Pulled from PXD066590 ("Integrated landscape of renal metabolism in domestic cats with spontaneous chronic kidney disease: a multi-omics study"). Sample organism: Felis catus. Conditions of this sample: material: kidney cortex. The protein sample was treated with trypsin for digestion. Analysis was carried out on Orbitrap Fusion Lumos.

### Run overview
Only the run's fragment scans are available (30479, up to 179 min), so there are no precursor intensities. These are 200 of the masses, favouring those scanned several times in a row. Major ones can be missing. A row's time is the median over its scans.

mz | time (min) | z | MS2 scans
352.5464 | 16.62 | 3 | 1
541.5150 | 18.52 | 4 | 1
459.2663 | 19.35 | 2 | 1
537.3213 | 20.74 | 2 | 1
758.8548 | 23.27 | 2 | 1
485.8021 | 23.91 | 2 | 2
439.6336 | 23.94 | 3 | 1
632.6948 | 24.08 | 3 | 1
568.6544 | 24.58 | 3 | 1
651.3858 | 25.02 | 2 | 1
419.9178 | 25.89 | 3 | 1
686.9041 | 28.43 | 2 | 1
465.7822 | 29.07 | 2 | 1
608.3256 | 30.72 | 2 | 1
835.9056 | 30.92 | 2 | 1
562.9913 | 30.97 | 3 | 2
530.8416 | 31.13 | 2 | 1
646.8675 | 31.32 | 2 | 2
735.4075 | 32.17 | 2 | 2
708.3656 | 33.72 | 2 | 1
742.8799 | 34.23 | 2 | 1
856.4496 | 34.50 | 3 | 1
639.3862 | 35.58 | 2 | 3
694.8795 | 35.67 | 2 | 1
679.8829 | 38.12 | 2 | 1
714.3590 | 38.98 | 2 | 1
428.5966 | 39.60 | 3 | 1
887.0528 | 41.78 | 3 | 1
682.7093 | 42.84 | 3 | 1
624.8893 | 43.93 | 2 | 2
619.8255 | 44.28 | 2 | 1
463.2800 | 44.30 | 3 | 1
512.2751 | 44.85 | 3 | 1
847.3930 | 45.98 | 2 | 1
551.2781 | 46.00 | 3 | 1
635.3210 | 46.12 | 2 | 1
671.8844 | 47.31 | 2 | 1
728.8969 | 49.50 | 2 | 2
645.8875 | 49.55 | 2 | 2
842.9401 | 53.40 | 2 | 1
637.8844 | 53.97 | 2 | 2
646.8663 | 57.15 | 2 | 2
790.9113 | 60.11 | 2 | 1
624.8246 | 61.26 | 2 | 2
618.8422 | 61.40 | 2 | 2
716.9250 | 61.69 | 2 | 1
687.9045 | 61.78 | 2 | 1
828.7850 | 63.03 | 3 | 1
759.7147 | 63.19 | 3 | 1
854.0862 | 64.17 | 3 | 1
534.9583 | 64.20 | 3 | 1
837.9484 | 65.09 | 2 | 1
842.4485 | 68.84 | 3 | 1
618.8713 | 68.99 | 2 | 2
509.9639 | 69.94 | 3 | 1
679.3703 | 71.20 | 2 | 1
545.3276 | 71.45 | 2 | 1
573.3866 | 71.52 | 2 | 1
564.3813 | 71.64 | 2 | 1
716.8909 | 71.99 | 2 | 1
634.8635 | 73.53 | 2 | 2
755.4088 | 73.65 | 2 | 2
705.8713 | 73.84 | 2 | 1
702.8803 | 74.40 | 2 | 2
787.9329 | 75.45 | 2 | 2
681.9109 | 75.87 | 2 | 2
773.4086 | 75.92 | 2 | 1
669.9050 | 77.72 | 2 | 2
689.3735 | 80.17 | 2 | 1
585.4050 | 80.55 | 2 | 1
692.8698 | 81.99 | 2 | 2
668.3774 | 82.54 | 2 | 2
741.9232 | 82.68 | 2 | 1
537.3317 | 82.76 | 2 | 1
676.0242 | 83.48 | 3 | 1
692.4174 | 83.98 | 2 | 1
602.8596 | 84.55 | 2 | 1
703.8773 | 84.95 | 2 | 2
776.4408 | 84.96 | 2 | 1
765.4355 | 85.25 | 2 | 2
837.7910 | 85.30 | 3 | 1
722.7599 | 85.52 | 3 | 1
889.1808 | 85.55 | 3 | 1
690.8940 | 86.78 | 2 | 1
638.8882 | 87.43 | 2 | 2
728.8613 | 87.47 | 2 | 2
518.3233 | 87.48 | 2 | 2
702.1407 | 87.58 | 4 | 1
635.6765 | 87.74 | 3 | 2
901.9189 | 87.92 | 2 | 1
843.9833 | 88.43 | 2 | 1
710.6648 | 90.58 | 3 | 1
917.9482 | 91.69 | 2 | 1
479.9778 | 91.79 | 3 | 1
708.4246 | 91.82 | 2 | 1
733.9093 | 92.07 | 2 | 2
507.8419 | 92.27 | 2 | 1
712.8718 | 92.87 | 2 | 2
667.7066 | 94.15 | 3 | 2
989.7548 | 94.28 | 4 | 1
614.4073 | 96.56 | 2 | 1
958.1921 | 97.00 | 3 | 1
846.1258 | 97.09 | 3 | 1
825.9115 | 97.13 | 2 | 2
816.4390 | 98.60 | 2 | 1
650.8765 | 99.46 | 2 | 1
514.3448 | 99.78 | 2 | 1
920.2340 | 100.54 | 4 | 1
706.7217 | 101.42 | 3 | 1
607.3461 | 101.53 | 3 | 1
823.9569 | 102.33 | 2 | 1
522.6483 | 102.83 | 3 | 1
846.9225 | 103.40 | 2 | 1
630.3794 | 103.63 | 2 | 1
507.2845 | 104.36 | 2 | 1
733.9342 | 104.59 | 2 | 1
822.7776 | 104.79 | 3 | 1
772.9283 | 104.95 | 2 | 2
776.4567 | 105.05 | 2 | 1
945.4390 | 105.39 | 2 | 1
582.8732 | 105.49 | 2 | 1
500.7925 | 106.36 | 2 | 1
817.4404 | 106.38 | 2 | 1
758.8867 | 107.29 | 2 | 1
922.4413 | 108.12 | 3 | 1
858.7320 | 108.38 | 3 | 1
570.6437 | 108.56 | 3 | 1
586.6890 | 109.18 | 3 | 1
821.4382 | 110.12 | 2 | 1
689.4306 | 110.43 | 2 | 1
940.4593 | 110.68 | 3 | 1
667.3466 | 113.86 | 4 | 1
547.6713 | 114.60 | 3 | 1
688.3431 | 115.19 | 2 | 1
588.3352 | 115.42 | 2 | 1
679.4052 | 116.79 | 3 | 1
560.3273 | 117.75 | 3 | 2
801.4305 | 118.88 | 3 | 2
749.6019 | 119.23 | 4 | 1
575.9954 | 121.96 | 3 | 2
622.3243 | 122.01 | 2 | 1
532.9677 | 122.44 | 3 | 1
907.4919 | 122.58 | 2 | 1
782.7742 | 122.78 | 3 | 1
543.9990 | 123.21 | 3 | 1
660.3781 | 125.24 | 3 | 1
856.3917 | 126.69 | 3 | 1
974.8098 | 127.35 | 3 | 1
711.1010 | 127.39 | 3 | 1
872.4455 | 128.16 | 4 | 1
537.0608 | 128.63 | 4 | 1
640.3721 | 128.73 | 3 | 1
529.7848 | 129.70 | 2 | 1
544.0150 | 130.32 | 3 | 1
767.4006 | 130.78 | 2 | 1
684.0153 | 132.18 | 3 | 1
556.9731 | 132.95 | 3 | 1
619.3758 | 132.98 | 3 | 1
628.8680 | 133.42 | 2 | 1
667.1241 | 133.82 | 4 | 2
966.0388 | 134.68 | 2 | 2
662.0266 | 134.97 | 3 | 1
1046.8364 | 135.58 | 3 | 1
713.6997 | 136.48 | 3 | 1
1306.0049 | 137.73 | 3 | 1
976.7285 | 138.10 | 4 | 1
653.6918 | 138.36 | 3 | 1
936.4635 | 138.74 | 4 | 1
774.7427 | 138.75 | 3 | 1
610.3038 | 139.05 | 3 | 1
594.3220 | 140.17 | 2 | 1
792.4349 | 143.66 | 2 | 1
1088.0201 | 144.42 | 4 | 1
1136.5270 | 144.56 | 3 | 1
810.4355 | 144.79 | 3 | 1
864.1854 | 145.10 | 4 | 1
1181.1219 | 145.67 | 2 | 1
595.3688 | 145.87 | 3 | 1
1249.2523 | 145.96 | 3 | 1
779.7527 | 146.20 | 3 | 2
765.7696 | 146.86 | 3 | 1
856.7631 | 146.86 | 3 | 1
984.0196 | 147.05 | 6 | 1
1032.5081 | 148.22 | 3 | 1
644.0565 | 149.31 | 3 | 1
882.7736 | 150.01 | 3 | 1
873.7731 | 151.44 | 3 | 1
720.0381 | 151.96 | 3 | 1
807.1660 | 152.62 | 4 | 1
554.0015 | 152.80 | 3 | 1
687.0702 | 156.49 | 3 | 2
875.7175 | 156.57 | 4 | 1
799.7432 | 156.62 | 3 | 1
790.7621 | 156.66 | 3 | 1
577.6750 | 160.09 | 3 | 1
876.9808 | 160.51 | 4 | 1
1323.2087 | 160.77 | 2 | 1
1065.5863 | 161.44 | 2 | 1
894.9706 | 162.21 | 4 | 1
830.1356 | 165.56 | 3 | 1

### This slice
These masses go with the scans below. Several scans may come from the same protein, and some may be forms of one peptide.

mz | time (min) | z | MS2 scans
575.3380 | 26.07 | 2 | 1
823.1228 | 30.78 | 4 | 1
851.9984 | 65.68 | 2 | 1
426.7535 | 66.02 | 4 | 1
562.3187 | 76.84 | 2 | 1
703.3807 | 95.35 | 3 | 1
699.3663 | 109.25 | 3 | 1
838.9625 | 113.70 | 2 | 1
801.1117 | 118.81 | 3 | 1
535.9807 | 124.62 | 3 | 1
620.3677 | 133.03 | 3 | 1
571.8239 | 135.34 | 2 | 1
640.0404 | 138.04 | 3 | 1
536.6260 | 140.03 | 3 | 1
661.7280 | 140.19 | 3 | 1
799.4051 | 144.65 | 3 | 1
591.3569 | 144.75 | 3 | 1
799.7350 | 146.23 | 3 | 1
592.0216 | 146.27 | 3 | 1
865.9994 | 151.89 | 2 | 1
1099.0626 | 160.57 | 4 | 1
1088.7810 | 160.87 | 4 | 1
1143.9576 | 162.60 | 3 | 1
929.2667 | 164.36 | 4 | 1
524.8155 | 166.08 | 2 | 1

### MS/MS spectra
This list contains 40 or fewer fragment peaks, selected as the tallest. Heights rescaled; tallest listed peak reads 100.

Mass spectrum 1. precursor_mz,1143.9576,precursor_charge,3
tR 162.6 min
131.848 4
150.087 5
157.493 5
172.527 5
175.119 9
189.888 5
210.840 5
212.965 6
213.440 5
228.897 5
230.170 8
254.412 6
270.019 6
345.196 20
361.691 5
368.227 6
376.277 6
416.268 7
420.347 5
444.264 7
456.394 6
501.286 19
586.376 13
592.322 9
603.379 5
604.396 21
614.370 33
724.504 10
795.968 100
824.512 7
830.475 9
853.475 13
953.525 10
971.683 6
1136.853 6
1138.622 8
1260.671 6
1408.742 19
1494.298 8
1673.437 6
Peptide: (tmt)-DVGLPLC(cam)QALVEAEN(deam)GNPDRVVELLLPIR
Estimated probability: 0.90
Assigned peaks:
175.12  y1
724.50  y6
604.40  y10²⁺
795.97  y14²⁺
853.48  y15²⁺
953.53  y17²⁺
1408.74  y25²⁺
345.20  b1
444.26  b2
501.29  b3
614.37  b4
824.51  b6
368.23  y3-NH3
416.27  a2
586.38  a4
230.17  intact tag

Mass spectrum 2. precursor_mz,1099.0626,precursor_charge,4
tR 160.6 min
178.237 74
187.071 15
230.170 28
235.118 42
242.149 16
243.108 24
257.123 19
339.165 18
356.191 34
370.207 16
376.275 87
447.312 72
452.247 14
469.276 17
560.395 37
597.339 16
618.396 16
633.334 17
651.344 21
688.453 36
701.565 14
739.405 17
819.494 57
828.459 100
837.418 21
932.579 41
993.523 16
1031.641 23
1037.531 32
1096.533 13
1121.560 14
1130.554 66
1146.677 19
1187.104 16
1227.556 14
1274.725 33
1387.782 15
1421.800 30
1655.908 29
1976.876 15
Peptide: QNLLQAAGNVGQASGELLQQIGESDTDPHFQDVLMQLAK(tmt)
Estimated probability: 0.99
Assigned peaks:
376.28  y1
447.31  y2
560.40  y3
688.45  y4
819.49  y5
932.58  y6
1031.64  y7
1146.68  y8
1274.73  y9
1421.80  y10
1655.91  y12
828.46  y12²⁺
1037.53  y16²⁺
1130.55  y18²⁺
1187.10  y19²⁺
243.11  b2
356.19  b3
469.28  b4
597.34  b5
739.41  b7
1121.56  y18-H2O²⁺
339.17  b3-NH3
452.25  b4-NH3
651.34  b6-NH3
187.07  internal-GE
235.12  internal-PH
242.15  internal-LQ
257.12  internal-QQ
370.21  internal-LQQ
230.17  intact tag

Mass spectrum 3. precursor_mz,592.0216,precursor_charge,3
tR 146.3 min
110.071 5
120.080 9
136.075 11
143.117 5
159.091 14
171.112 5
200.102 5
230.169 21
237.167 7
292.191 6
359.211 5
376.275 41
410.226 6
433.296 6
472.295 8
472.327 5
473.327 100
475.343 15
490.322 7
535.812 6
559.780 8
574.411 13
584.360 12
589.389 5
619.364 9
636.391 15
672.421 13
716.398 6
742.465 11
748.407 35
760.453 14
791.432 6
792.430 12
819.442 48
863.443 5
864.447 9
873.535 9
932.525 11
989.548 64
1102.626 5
Peptide: (tmt)-ELFEALGIAQPK(tmt)
Estimated probability: 0.99
Assigned peaks:
376.28  y1
473.33  y2
237.17  y2²⁺
672.42  y4
359.21  b1
472.30  b2
619.36  b3
748.41  b4
819.44  b5
932.53  b6
989.55  b7
1102.63  b8
584.36  y3-NH3
143.12  internal-LG-CO
171.11  internal-LG
200.10  internal-AQ
120.08  imm F
230.17  intact tag

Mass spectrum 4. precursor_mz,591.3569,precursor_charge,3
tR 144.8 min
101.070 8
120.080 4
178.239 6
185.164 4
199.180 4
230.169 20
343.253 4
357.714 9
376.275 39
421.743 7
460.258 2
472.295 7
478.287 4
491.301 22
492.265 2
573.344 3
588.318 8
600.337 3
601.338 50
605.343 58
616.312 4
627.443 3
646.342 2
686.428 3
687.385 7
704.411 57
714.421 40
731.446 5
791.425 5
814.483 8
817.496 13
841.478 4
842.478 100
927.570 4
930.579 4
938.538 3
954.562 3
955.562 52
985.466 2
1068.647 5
Peptide: (tmt)-IEELQLIVNDK(tmt)
Estimated probability: 0.99
Assigned peaks:
376.28  y1
491.30  y2
605.34  y3
704.41  y4
817.50  y5
930.58  y6
343.25  b1
472.30  b2
601.34  b3
714.42  b4
842.48  b5
955.56  b6
1068.65  b7
588.32  y3-NH3
687.39  y4-NH3
938.54  b6-NH3
573.34  a3
686.43  a4
814.48  a5
927.57  a6
101.07  imm Q
230.17  intact tag

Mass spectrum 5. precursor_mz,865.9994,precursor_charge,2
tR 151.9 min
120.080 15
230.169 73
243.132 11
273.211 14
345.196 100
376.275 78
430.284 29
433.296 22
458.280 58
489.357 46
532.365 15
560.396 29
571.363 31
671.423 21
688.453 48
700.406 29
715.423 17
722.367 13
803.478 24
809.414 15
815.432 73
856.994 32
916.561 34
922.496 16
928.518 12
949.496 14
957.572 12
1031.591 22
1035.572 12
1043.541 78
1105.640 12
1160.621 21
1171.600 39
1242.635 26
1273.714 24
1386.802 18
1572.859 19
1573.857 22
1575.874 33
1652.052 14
Peptide: (tmt)-DILEDLDQALK(tmt)
Estimated probability: 0.99
Assigned peaks:
376.28  y1
489.36  y2
560.40  y3
688.45  y4
803.48  y5
916.56  y6
1031.59  y7
1160.62  y8
1273.71  y9
1386.80  y10
345.20  b1
458.28  b2
571.36  b3
700.41  b4
815.43  b5
928.52  b6
1043.54  b7
1171.60  b8
1242.64  b9
671.42  y4-NH3
430.28  a2
856.99  p-H2O²⁺
243.13  internal-LE
230.17  intact tag

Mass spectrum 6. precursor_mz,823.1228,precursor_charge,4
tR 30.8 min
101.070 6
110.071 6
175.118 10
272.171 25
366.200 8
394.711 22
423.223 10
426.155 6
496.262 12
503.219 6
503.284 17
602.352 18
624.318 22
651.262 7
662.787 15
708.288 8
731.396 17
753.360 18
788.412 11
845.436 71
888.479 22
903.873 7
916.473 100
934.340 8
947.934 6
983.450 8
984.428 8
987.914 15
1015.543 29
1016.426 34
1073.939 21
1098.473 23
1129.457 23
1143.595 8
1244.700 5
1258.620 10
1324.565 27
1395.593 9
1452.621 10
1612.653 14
Peptide: no confident match

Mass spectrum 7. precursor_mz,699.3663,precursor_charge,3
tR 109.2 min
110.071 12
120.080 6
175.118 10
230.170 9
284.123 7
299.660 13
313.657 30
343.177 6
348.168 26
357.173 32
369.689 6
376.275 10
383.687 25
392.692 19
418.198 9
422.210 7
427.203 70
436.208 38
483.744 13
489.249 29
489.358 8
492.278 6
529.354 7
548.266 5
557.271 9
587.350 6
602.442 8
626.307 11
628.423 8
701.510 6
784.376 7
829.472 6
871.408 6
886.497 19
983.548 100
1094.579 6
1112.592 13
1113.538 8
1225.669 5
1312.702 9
Peptide: (tmt)-GSDHSASLEPGELAELVR
Estimated probability: 0.99
Assigned peaks:
175.12  y1
587.35  y5
829.47  y7
886.50  y8
983.55  y9
492.28  y9²⁺
1112.59  y10
1225.67  y11
1312.70  y12
489.25  b3
626.31  b4
313.66  b4²⁺
357.17  b5²⁺
784.38  b6
392.69  b6²⁺
871.41  b7
436.21  b7²⁺
1113.54  b9
557.27  b9²⁺
1094.58  y10-H2O
348.17  b5-H2O²⁺
383.69  b6-H2O²⁺
427.20  b7-H2O²⁺
483.74  b8-H2O²⁺
548.27  b9-H2O²⁺
284.12  internal-EPG
110.07  imm H
230.17  intact tag

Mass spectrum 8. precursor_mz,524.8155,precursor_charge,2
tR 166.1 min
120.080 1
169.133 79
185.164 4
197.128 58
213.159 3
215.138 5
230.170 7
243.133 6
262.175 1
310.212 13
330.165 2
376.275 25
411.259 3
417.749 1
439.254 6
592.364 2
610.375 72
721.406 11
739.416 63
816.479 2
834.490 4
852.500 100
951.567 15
Peptide: unknown

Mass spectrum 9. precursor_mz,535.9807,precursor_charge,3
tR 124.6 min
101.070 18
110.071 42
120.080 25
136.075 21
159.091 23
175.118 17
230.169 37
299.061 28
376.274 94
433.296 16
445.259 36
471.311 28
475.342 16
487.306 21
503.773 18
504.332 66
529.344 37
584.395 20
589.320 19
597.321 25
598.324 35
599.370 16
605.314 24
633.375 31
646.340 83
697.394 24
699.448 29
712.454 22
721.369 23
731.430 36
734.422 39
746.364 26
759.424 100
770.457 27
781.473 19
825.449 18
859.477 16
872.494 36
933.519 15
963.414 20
Peptide: (tmt)-LMDGILTEQK(tmt)
Estimated probability: 0.99
Assigned peaks:
376.27  y1
504.33  y2
633.38  y3
734.42  y4
589.32  b3
646.34  b4
759.42  b5
487.31  y2-NH3
731.43  a5
101.07  imm Q
230.17  intact tag

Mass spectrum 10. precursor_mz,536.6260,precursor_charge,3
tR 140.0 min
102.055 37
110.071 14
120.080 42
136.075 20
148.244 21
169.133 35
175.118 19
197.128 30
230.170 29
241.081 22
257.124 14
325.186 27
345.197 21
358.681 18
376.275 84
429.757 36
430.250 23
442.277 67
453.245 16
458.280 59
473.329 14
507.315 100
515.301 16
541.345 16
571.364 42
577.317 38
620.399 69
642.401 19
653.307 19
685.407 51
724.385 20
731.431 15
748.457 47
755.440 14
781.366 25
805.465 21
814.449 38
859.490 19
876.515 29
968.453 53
Peptide: (tmt)-AEFFEDVVPAVR
Estimated probability: 0.99
Assigned peaks:
175.12  y1
442.28  y4
541.35  y5
755.44  y7
430.25  b2
577.32  b3
724.39  b4
968.45  b6
102.06  imm E
120.08  imm F
230.17  intact tag

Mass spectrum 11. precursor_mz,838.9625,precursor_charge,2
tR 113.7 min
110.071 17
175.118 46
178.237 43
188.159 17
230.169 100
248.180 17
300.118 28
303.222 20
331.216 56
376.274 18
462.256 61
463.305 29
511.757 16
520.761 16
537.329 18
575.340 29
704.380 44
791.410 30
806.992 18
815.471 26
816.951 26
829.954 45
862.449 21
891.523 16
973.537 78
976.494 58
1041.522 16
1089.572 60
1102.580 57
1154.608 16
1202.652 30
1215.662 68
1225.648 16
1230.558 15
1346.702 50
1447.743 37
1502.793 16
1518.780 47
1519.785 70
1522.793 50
Peptide: (tmt)-TMLESAGGLIQTAR
Estimated probability: 0.99
Assigned peaks:
175.12  y1
815.47  y8
973.54  y10
1102.58  y11
1215.66  y12
1346.70  y13
331.22  b1
462.26  b2
575.34  b3
704.38  b4
791.41  b5
862.45  b6
976.49  b8
1089.57  b9
1202.65  b10
1502.79  b13
303.22  a1
829.95  p-H2O²⁺
230.17  intact tag

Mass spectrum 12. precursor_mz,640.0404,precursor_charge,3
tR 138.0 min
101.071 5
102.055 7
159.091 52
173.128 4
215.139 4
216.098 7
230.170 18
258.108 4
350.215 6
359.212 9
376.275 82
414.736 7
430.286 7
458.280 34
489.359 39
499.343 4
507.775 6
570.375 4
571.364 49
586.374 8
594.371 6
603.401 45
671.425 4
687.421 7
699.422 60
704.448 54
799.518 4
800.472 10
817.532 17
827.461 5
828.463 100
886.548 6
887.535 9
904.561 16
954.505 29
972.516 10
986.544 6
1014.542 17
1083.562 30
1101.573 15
Peptide: (tmt)-EVIQEWSLTNIK(tmt)
Estimated probability: 0.99
Assigned peaks:
376.28  y1
489.36  y2
603.40  y3
704.45  y4
817.53  y5
904.56  y6
359.21  b1
458.28  b2
571.36  b3
699.42  b4
828.46  b5
1014.54  b6
1101.57  b7
586.37  y3-NH3
687.42  y4-NH3
799.52  y5-H2O
886.55  y6-H2O
887.54  y6-NH3
1083.56  b7-H2O
430.29  a2
671.43  a4
800.47  a5
986.54  a6
215.14  internal-LT
216.10  internal-TN
258.11  internal-QE
101.07  imm Q
102.06  imm E
159.09  imm W
230.17  intact tag

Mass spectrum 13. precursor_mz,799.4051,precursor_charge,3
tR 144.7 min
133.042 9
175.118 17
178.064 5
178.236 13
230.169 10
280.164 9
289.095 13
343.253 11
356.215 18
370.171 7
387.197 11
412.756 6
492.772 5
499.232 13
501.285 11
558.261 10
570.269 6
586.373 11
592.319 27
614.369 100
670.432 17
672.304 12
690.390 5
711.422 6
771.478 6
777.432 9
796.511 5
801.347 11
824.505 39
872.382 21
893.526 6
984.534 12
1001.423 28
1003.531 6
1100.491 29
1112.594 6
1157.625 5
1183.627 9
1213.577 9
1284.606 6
Compared with scan 1, this peptide measures about 1033.66 Da lighter. Shared peaks include that scan's b3, b4, b6 and y1.
Peptide: (tmt)-DVGLPLC(cam)QALVEAENGNPDR
Estimated probability: 0.99
Assigned peaks:
175.12  y1
387.20  y3
558.26  y5
672.30  y6
801.35  y7
872.38  y8
1001.42  y9
1100.49  y10
1213.58  y11
1284.61  y12
501.29  b3
614.37  b4
711.42  b5
824.51  b6
984.53  b7
1112.59  b8
1183.63  b9
370.17  y3-NH3
586.37  a4
796.51  a6
289.10  internal-C(cam)Q
499.23  internal-PLC(cam)Q
570.27  internal-PLC(cam)QA
133.04  imm C(cam)
230.17  intact tag

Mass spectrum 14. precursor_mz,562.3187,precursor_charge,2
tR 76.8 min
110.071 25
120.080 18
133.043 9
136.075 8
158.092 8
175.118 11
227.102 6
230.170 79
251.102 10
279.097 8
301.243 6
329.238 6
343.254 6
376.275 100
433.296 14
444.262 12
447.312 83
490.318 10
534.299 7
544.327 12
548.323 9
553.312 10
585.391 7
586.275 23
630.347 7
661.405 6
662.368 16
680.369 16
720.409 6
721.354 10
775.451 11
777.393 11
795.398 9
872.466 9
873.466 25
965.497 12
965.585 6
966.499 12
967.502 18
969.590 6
Peptide: (tmt)-VDFALSSR
Estimated probability: 0.99
Assigned peaks:
175.12  y1
680.37  y6
795.40  y7
329.24  b1
444.26  b2
662.37  b4
775.45  b5
158.09  y1-NH3
777.39  y7-H2O
301.24  a1
553.31  p-H2O²⁺
120.08  imm F
230.17  intact tag

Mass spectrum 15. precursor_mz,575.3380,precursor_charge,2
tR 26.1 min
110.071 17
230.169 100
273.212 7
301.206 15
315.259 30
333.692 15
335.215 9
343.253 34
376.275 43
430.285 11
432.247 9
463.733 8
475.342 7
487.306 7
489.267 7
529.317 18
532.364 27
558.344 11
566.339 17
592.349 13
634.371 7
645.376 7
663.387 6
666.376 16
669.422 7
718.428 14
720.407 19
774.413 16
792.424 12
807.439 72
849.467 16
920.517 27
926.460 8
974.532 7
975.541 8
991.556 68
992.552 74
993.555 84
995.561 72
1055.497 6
Peptide: (tmt)-AMGSPTK(tmt)
Estimated probability: 0.90
Assigned peaks:
376.28  y1
718.43  y5
849.47  y6
301.21  b1
432.25  b2
489.27  b3
273.21  a1
230.17  intact tag
Likely interfering peptide: (tmt)-ISGASEK(tmt), 2+, precursor 575.35. Ions: b2 430.29, b3 487.31, b4 558.34, y3 592.35, b5 645.38, y4 663.39, y5 720.41, b6 774.41, y6 807.44

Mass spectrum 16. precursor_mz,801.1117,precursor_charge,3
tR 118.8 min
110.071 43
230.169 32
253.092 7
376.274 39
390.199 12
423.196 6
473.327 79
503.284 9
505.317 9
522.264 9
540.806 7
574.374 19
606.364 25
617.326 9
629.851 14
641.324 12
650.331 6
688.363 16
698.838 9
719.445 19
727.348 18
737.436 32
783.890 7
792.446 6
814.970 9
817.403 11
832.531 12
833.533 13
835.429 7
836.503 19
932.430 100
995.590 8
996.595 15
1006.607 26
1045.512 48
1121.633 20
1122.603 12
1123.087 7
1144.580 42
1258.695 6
Peptide: (tmt)-C(cam)INAEDIVHNGIVYTPK(tmt)
Estimated probability: 0.90
Assigned peaks:
376.27  y1
473.33  y2
574.37  y3
737.44  y4
836.50  y5
1006.61  y7
390.20  b1
503.28  b2
617.33  b3
688.36  b4
817.40  b5
932.43  b6
1045.51  b7
1144.58  b8
641.32  b9²⁺
110.07  imm H
230.17  intact tag

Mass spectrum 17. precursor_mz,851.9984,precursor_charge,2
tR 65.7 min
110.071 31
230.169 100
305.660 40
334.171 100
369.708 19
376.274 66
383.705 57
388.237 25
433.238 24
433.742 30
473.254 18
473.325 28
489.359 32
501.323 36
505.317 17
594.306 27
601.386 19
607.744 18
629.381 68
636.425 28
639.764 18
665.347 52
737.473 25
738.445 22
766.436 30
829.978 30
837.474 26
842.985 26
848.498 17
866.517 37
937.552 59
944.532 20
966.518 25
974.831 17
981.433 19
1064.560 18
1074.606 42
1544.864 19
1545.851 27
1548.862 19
Peptide: (tmt)-GTLQHAETFLK(tmt)
Estimated probability: 0.99
Assigned peaks:
376.27  y1
489.36  y2
636.43  y3
737.47  y4
866.52  y5
937.55  y6
1074.61  y7
388.24  b2
501.32  b3
629.38  b4
766.44  b5
837.47  b6
966.52  b7
848.50  y5-H2O
473.33  a3
601.39  a4
738.45  a5
842.99  p-H2O²⁺
110.07  imm H
230.17  intact tag

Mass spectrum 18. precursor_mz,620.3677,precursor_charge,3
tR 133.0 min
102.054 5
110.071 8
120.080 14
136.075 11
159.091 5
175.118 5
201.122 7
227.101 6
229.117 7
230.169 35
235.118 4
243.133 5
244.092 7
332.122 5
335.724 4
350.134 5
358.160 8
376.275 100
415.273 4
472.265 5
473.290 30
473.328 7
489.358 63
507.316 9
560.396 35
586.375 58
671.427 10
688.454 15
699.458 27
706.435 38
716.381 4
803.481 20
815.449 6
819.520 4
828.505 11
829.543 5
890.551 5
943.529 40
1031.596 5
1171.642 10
Compared with scan 5, this peptide measures about 128.10 Da heavier. Recurring here: that scan's y1, y2, y3, y4, y5 and y7. Moved by the same mass: scan 5's b1 to 473.29 (b2 here), b2 to 586.38 (b3 here), b3 to 699.46 (b4 here), b4 to 828.51 (b5 here), b5 to 943.53 (b6 here).
Peptide: K(tmt)DILEDLDQALK(tmt)
Estimated probability: 0.85
Could also be: (tmt)-KDILEDLDQALK(tmt) (0.10)
Assigned peaks for the leading candidate:
376.28  y1
489.36  y2
560.40  y3
688.45  y4
803.48  y5
1031.60  y7
473.29  b2
586.38  b3
699.46  b4
828.51  b5
943.53  b6
472.27  b6²⁺
1171.64  b8
671.43  y4-NH3
201.12  internal-DI-CO
229.12  internal-DI
243.13  internal-LE
244.09  internal-DQ
358.16  internal-LED
102.05  imm E
230.17  intact tag

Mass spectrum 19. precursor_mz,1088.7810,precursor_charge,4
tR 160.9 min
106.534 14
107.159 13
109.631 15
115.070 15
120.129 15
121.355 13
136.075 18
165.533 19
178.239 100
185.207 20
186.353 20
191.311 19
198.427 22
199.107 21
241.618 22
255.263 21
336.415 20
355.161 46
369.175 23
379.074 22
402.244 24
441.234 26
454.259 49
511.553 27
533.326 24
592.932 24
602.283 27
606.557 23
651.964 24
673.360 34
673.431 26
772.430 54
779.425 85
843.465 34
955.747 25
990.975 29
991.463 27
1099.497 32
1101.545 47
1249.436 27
Peptide: (tmt)-SHPLDPINTQDFEQEC(cam)GVGVMVTPEQIEEAVEAAINR
Estimated probability: 0.90
Assigned peaks:
402.24  y3
673.36  y6
772.43  y7
843.47  y8
1101.55  y10
454.26  b2
779.43  b5
990.98  b15²⁺
1099.50  b17²⁺
355.16  internal-PEQ

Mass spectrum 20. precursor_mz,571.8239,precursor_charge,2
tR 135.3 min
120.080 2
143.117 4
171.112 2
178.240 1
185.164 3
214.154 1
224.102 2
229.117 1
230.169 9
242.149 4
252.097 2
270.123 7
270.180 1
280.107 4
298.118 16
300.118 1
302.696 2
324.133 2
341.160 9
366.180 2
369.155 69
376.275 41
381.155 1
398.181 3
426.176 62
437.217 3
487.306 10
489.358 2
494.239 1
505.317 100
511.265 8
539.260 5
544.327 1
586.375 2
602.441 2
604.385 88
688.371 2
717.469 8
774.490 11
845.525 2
Peptide: no peptide assigned

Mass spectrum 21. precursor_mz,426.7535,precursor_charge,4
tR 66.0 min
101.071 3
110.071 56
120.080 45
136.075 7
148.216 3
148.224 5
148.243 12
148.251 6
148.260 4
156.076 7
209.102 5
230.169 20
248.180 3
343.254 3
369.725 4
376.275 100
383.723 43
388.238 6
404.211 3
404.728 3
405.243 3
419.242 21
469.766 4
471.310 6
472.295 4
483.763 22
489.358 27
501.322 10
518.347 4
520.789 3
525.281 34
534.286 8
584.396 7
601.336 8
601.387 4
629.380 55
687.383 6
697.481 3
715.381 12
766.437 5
Peptide: (tmt)-GTLQHAETFLK(tmt) with an M+1 precursor
Estimated probability: 0.99
Assigned peaks:
376.28  y1
489.36  y2
388.24  b2
501.32  b3
629.38  b4
766.44  b5
383.72  b5²⁺
419.24  b6²⁺
483.76  b7²⁺
534.29  b8²⁺
525.28  b8-H2O²⁺
601.39  a4
209.10  internal-HA
101.07  imm Q
110.07  imm H
120.08  imm F
230.17  intact tag

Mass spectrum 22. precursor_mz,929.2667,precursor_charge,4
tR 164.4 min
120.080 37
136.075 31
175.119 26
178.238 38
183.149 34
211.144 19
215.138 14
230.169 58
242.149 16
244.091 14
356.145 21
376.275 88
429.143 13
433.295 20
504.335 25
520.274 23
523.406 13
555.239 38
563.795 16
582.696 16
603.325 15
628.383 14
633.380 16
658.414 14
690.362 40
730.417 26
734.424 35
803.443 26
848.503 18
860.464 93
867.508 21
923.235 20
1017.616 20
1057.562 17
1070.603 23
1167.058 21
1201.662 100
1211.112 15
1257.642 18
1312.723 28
Relative to scan 9, this peptide measures about 2108.12 Da heavier. The peaks in common include that scan's y1, y2, y3 and y4.
Peptide: (tmt)-NASTSLGPILEPEEVVDK(tmt)LMDGILTEQK(tmt)
Estimated probability: 0.90
Assigned peaks:
376.28  y1
504.34  y2
633.38  y3
734.42  y4
1017.62  y7
867.51  y11²⁺
1201.66  y17²⁺
603.33  b4
690.36  b5
803.44  b6
860.46  b7
1070.60  b9
1312.72  b11
183.15  internal-PI-CO
211.14  internal-PI
215.14  internal-LT
356.15  internal-EPE
230.17  intact tag

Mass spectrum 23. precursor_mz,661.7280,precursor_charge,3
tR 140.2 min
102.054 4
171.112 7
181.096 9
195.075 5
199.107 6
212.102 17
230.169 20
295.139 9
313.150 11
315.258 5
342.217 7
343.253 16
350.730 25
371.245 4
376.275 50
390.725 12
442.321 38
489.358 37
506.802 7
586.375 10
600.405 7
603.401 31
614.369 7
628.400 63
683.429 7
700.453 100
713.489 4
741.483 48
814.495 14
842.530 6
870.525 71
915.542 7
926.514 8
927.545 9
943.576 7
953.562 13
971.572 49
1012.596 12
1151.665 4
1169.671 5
Peptide: (tmt)-LVWIETPTNPNLK(tmt)
Estimated probability: 0.99
Assigned peaks:
376.28  y1
489.36  y2
603.40  y3
700.45  y4
350.73  y4²⁺
814.50  y5
915.54  y6
1012.60  y7
506.80  y7²⁺
343.25  b1
442.32  b2
628.40  b3
741.48  b4
870.53  b5
971.57  b6
1169.67  b8
586.38  y3-NH3
683.43  y4-NH3
342.22  y4-NH3²⁺
953.56  b6-H2O
1151.67  b8-H2O
315.26  a1
600.41  a3
713.49  a4
842.53  a5
943.58  a6
171.11  internal-TP-CO
181.10  internal-TP-H2O
199.11  internal-TP
212.10  internal-NP
295.14  internal-PTN-H2O
313.15  internal-PTN
102.05  imm E
230.17  intact tag

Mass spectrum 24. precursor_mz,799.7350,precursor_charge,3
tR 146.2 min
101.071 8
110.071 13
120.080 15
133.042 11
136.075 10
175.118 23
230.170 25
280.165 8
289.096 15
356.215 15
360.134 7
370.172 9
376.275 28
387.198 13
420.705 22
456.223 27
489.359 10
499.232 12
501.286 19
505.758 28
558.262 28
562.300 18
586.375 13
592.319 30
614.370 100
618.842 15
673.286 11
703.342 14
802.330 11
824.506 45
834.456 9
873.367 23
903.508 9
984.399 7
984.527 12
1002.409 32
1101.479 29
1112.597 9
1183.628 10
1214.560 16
Against scan 13, this peptide measures about 0.99 Da heavier. Shared peaks include that scan's b4, b6, b7, b8, b9, y1, y3 and y5. Moved by the same mass: that scan's y6 to 673.29, y7 to 802.33, y8 to 873.37, y9 to 1002.41, y10 to 1101.48.
Peptide: (tmt)-DVGLPLC(cam)QALVEAEN(deam)GNPDR
Estimated probability: 0.98
Assigned peaks:
175.12  y1
387.20  y3
558.26  y5
673.29  y6
802.33  y7
873.37  y8
1002.41  y9
1101.48  y10
1214.56  y11
501.29  b3
614.37  b4
824.51  b6
984.53  b7
1112.60  b8
1183.63  b9
370.17  y3-NH3
984.40  y9-H2O
586.38  a4
289.10  internal-C(cam)Q
360.13  internal-C(cam)QA
499.23  internal-PLC(cam)Q
101.07  imm Q
133.04  imm C(cam)
230.17  intact tag

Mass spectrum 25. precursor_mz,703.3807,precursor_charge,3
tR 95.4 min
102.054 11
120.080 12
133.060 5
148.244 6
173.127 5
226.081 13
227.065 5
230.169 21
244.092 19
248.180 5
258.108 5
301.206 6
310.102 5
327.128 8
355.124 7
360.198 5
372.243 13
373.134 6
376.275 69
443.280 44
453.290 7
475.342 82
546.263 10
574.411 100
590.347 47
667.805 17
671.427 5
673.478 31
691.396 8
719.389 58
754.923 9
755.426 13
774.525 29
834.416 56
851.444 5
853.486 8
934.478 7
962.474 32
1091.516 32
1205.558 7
Peptide: (tmt)-AAAFEDQENETVVVK(tmt)
Estimated probability: 0.99
Assigned peaks:
376.28  y1
475.34  y2
574.41  y3
673.48  y4
774.53  y5
301.21  b1
372.24  b2
443.28  b3
590.35  b4
719.39  b5
834.42  b6
962.47  b7
1091.52  b8
1205.56  b9
691.40  a5
934.48  a7
244.09  internal-DQ
258.11  internal-QE
355.12  internal-EDQ-H2O
373.13  internal-EDQ
102.05  imm E
120.08  imm F
230.17  intact tag

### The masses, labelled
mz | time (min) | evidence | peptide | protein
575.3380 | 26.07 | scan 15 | (tmt)-AMGSPTK(tmt) | NANS
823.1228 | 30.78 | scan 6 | unknown | -
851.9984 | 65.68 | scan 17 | (tmt)-GTLQHAETFLK(tmt) | CTH
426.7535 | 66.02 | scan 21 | (tmt)-GTLQHAETFLK(tmt) with an M+1 precursor | CTH
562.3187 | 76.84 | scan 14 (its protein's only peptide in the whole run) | (tmt)-VDFALSSR | NADSYN1 (rests on one peptide)
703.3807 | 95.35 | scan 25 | (tmt)-AAAFEDQENETVVVK(tmt) | TLN1
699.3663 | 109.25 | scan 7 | (tmt)-GSDHSASLEPGELAELVR | NANS
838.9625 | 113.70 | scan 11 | (tmt)-TMLESAGGLIQTAR | TLN1
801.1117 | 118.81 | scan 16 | (tmt)-C(cam)INAEDIVHNGIVYTPK(tmt) | PZP
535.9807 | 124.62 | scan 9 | (tmt)-LMDGILTEQK(tmt) | HSD17B11
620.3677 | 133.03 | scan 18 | K(tmt)DILEDLDQALK(tmt) (site uncertain) | CTH
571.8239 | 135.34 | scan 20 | unknown | -
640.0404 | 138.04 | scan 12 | (tmt)-EVIQEWSLTNIK(tmt) | TLN1
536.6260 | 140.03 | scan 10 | (tmt)-AEFFEDVVPAVR | OTUD1
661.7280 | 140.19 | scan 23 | (tmt)-LVWIETPTNPNLK(tmt) | CTH
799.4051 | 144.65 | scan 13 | (tmt)-DVGLPLC(cam)QALVEAENGNPDR | TTC38
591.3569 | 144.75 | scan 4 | (tmt)-IEELQLIVNDK(tmt) | PSMC5
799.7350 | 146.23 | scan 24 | (tmt)-DVGLPLC(cam)QALVEAEN(deam)GNPDR | TTC38
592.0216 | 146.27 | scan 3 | (tmt)-ELFEALGIAQPK(tmt) | PSMC5
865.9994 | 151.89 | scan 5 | (tmt)-DILEDLDQALK(tmt) | CTH
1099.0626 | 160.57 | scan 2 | QNLLQAAGNVGQASGELLQQIGESDTDPHFQDVLMQLAK(tmt) | TLN1
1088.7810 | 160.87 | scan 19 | (tmt)-SHPLDPINTQDFEQEC(cam)GVGVMVTPEQIEEAVEAAINR | QARS1
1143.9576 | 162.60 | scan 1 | (tmt)-DVGLPLC(cam)QALVEAEN(deam)GNPDRVVELLLPIR | TTC38
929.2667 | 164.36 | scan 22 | (tmt)-NASTSLGPILEPEEVVDK(tmt)LMDGILTEQK(tmt) | HSD17B11
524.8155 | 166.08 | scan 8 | unknown | -

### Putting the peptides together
- Scans 1, 13 and 24: 2 peptides of Tetratricopeptide repeat protein 38 (TTC38, A0ABI8A2M0). These scans cover residues 334-362 of its 429 residues.
- Scans 2, 11, 12 and 25: 4 peptides of Talin 1 (TLN1, A0ABI7X3T2). These scans cover residues 346-357, 635-673, 1605-1618 and 2477-2491 of its 2541 residues.
- Scans 3 and 4: 2 peptides of Proteasome 26S subunit, ATPase 5 (PSMC5, A0ABI7XDB5). These scans cover residues 88-98 and 233-244 of its 466 residues.
- Scans 5, 17, 18, 21 and 23: 4 peptides of Cystathionine gamma-lyase (CTH, A0ABI7Y2U1). These scans cover residues 153-165, 320-330 and 384-395 of its 405 residues.
- Scans 7 and 15: 2 peptides of AFP-like domain-containing protein (NANS, A0ABI7WSV0). These scans cover residues 247-264 and 272-278 of its 359 residues.
- Scans 9 and 22: 2 peptides of Estradiol 17-beta-dehydrogenase 11 (HSD17B11, A0ABI7YRL8). These scans cover residues 228-255 of its 309 residues.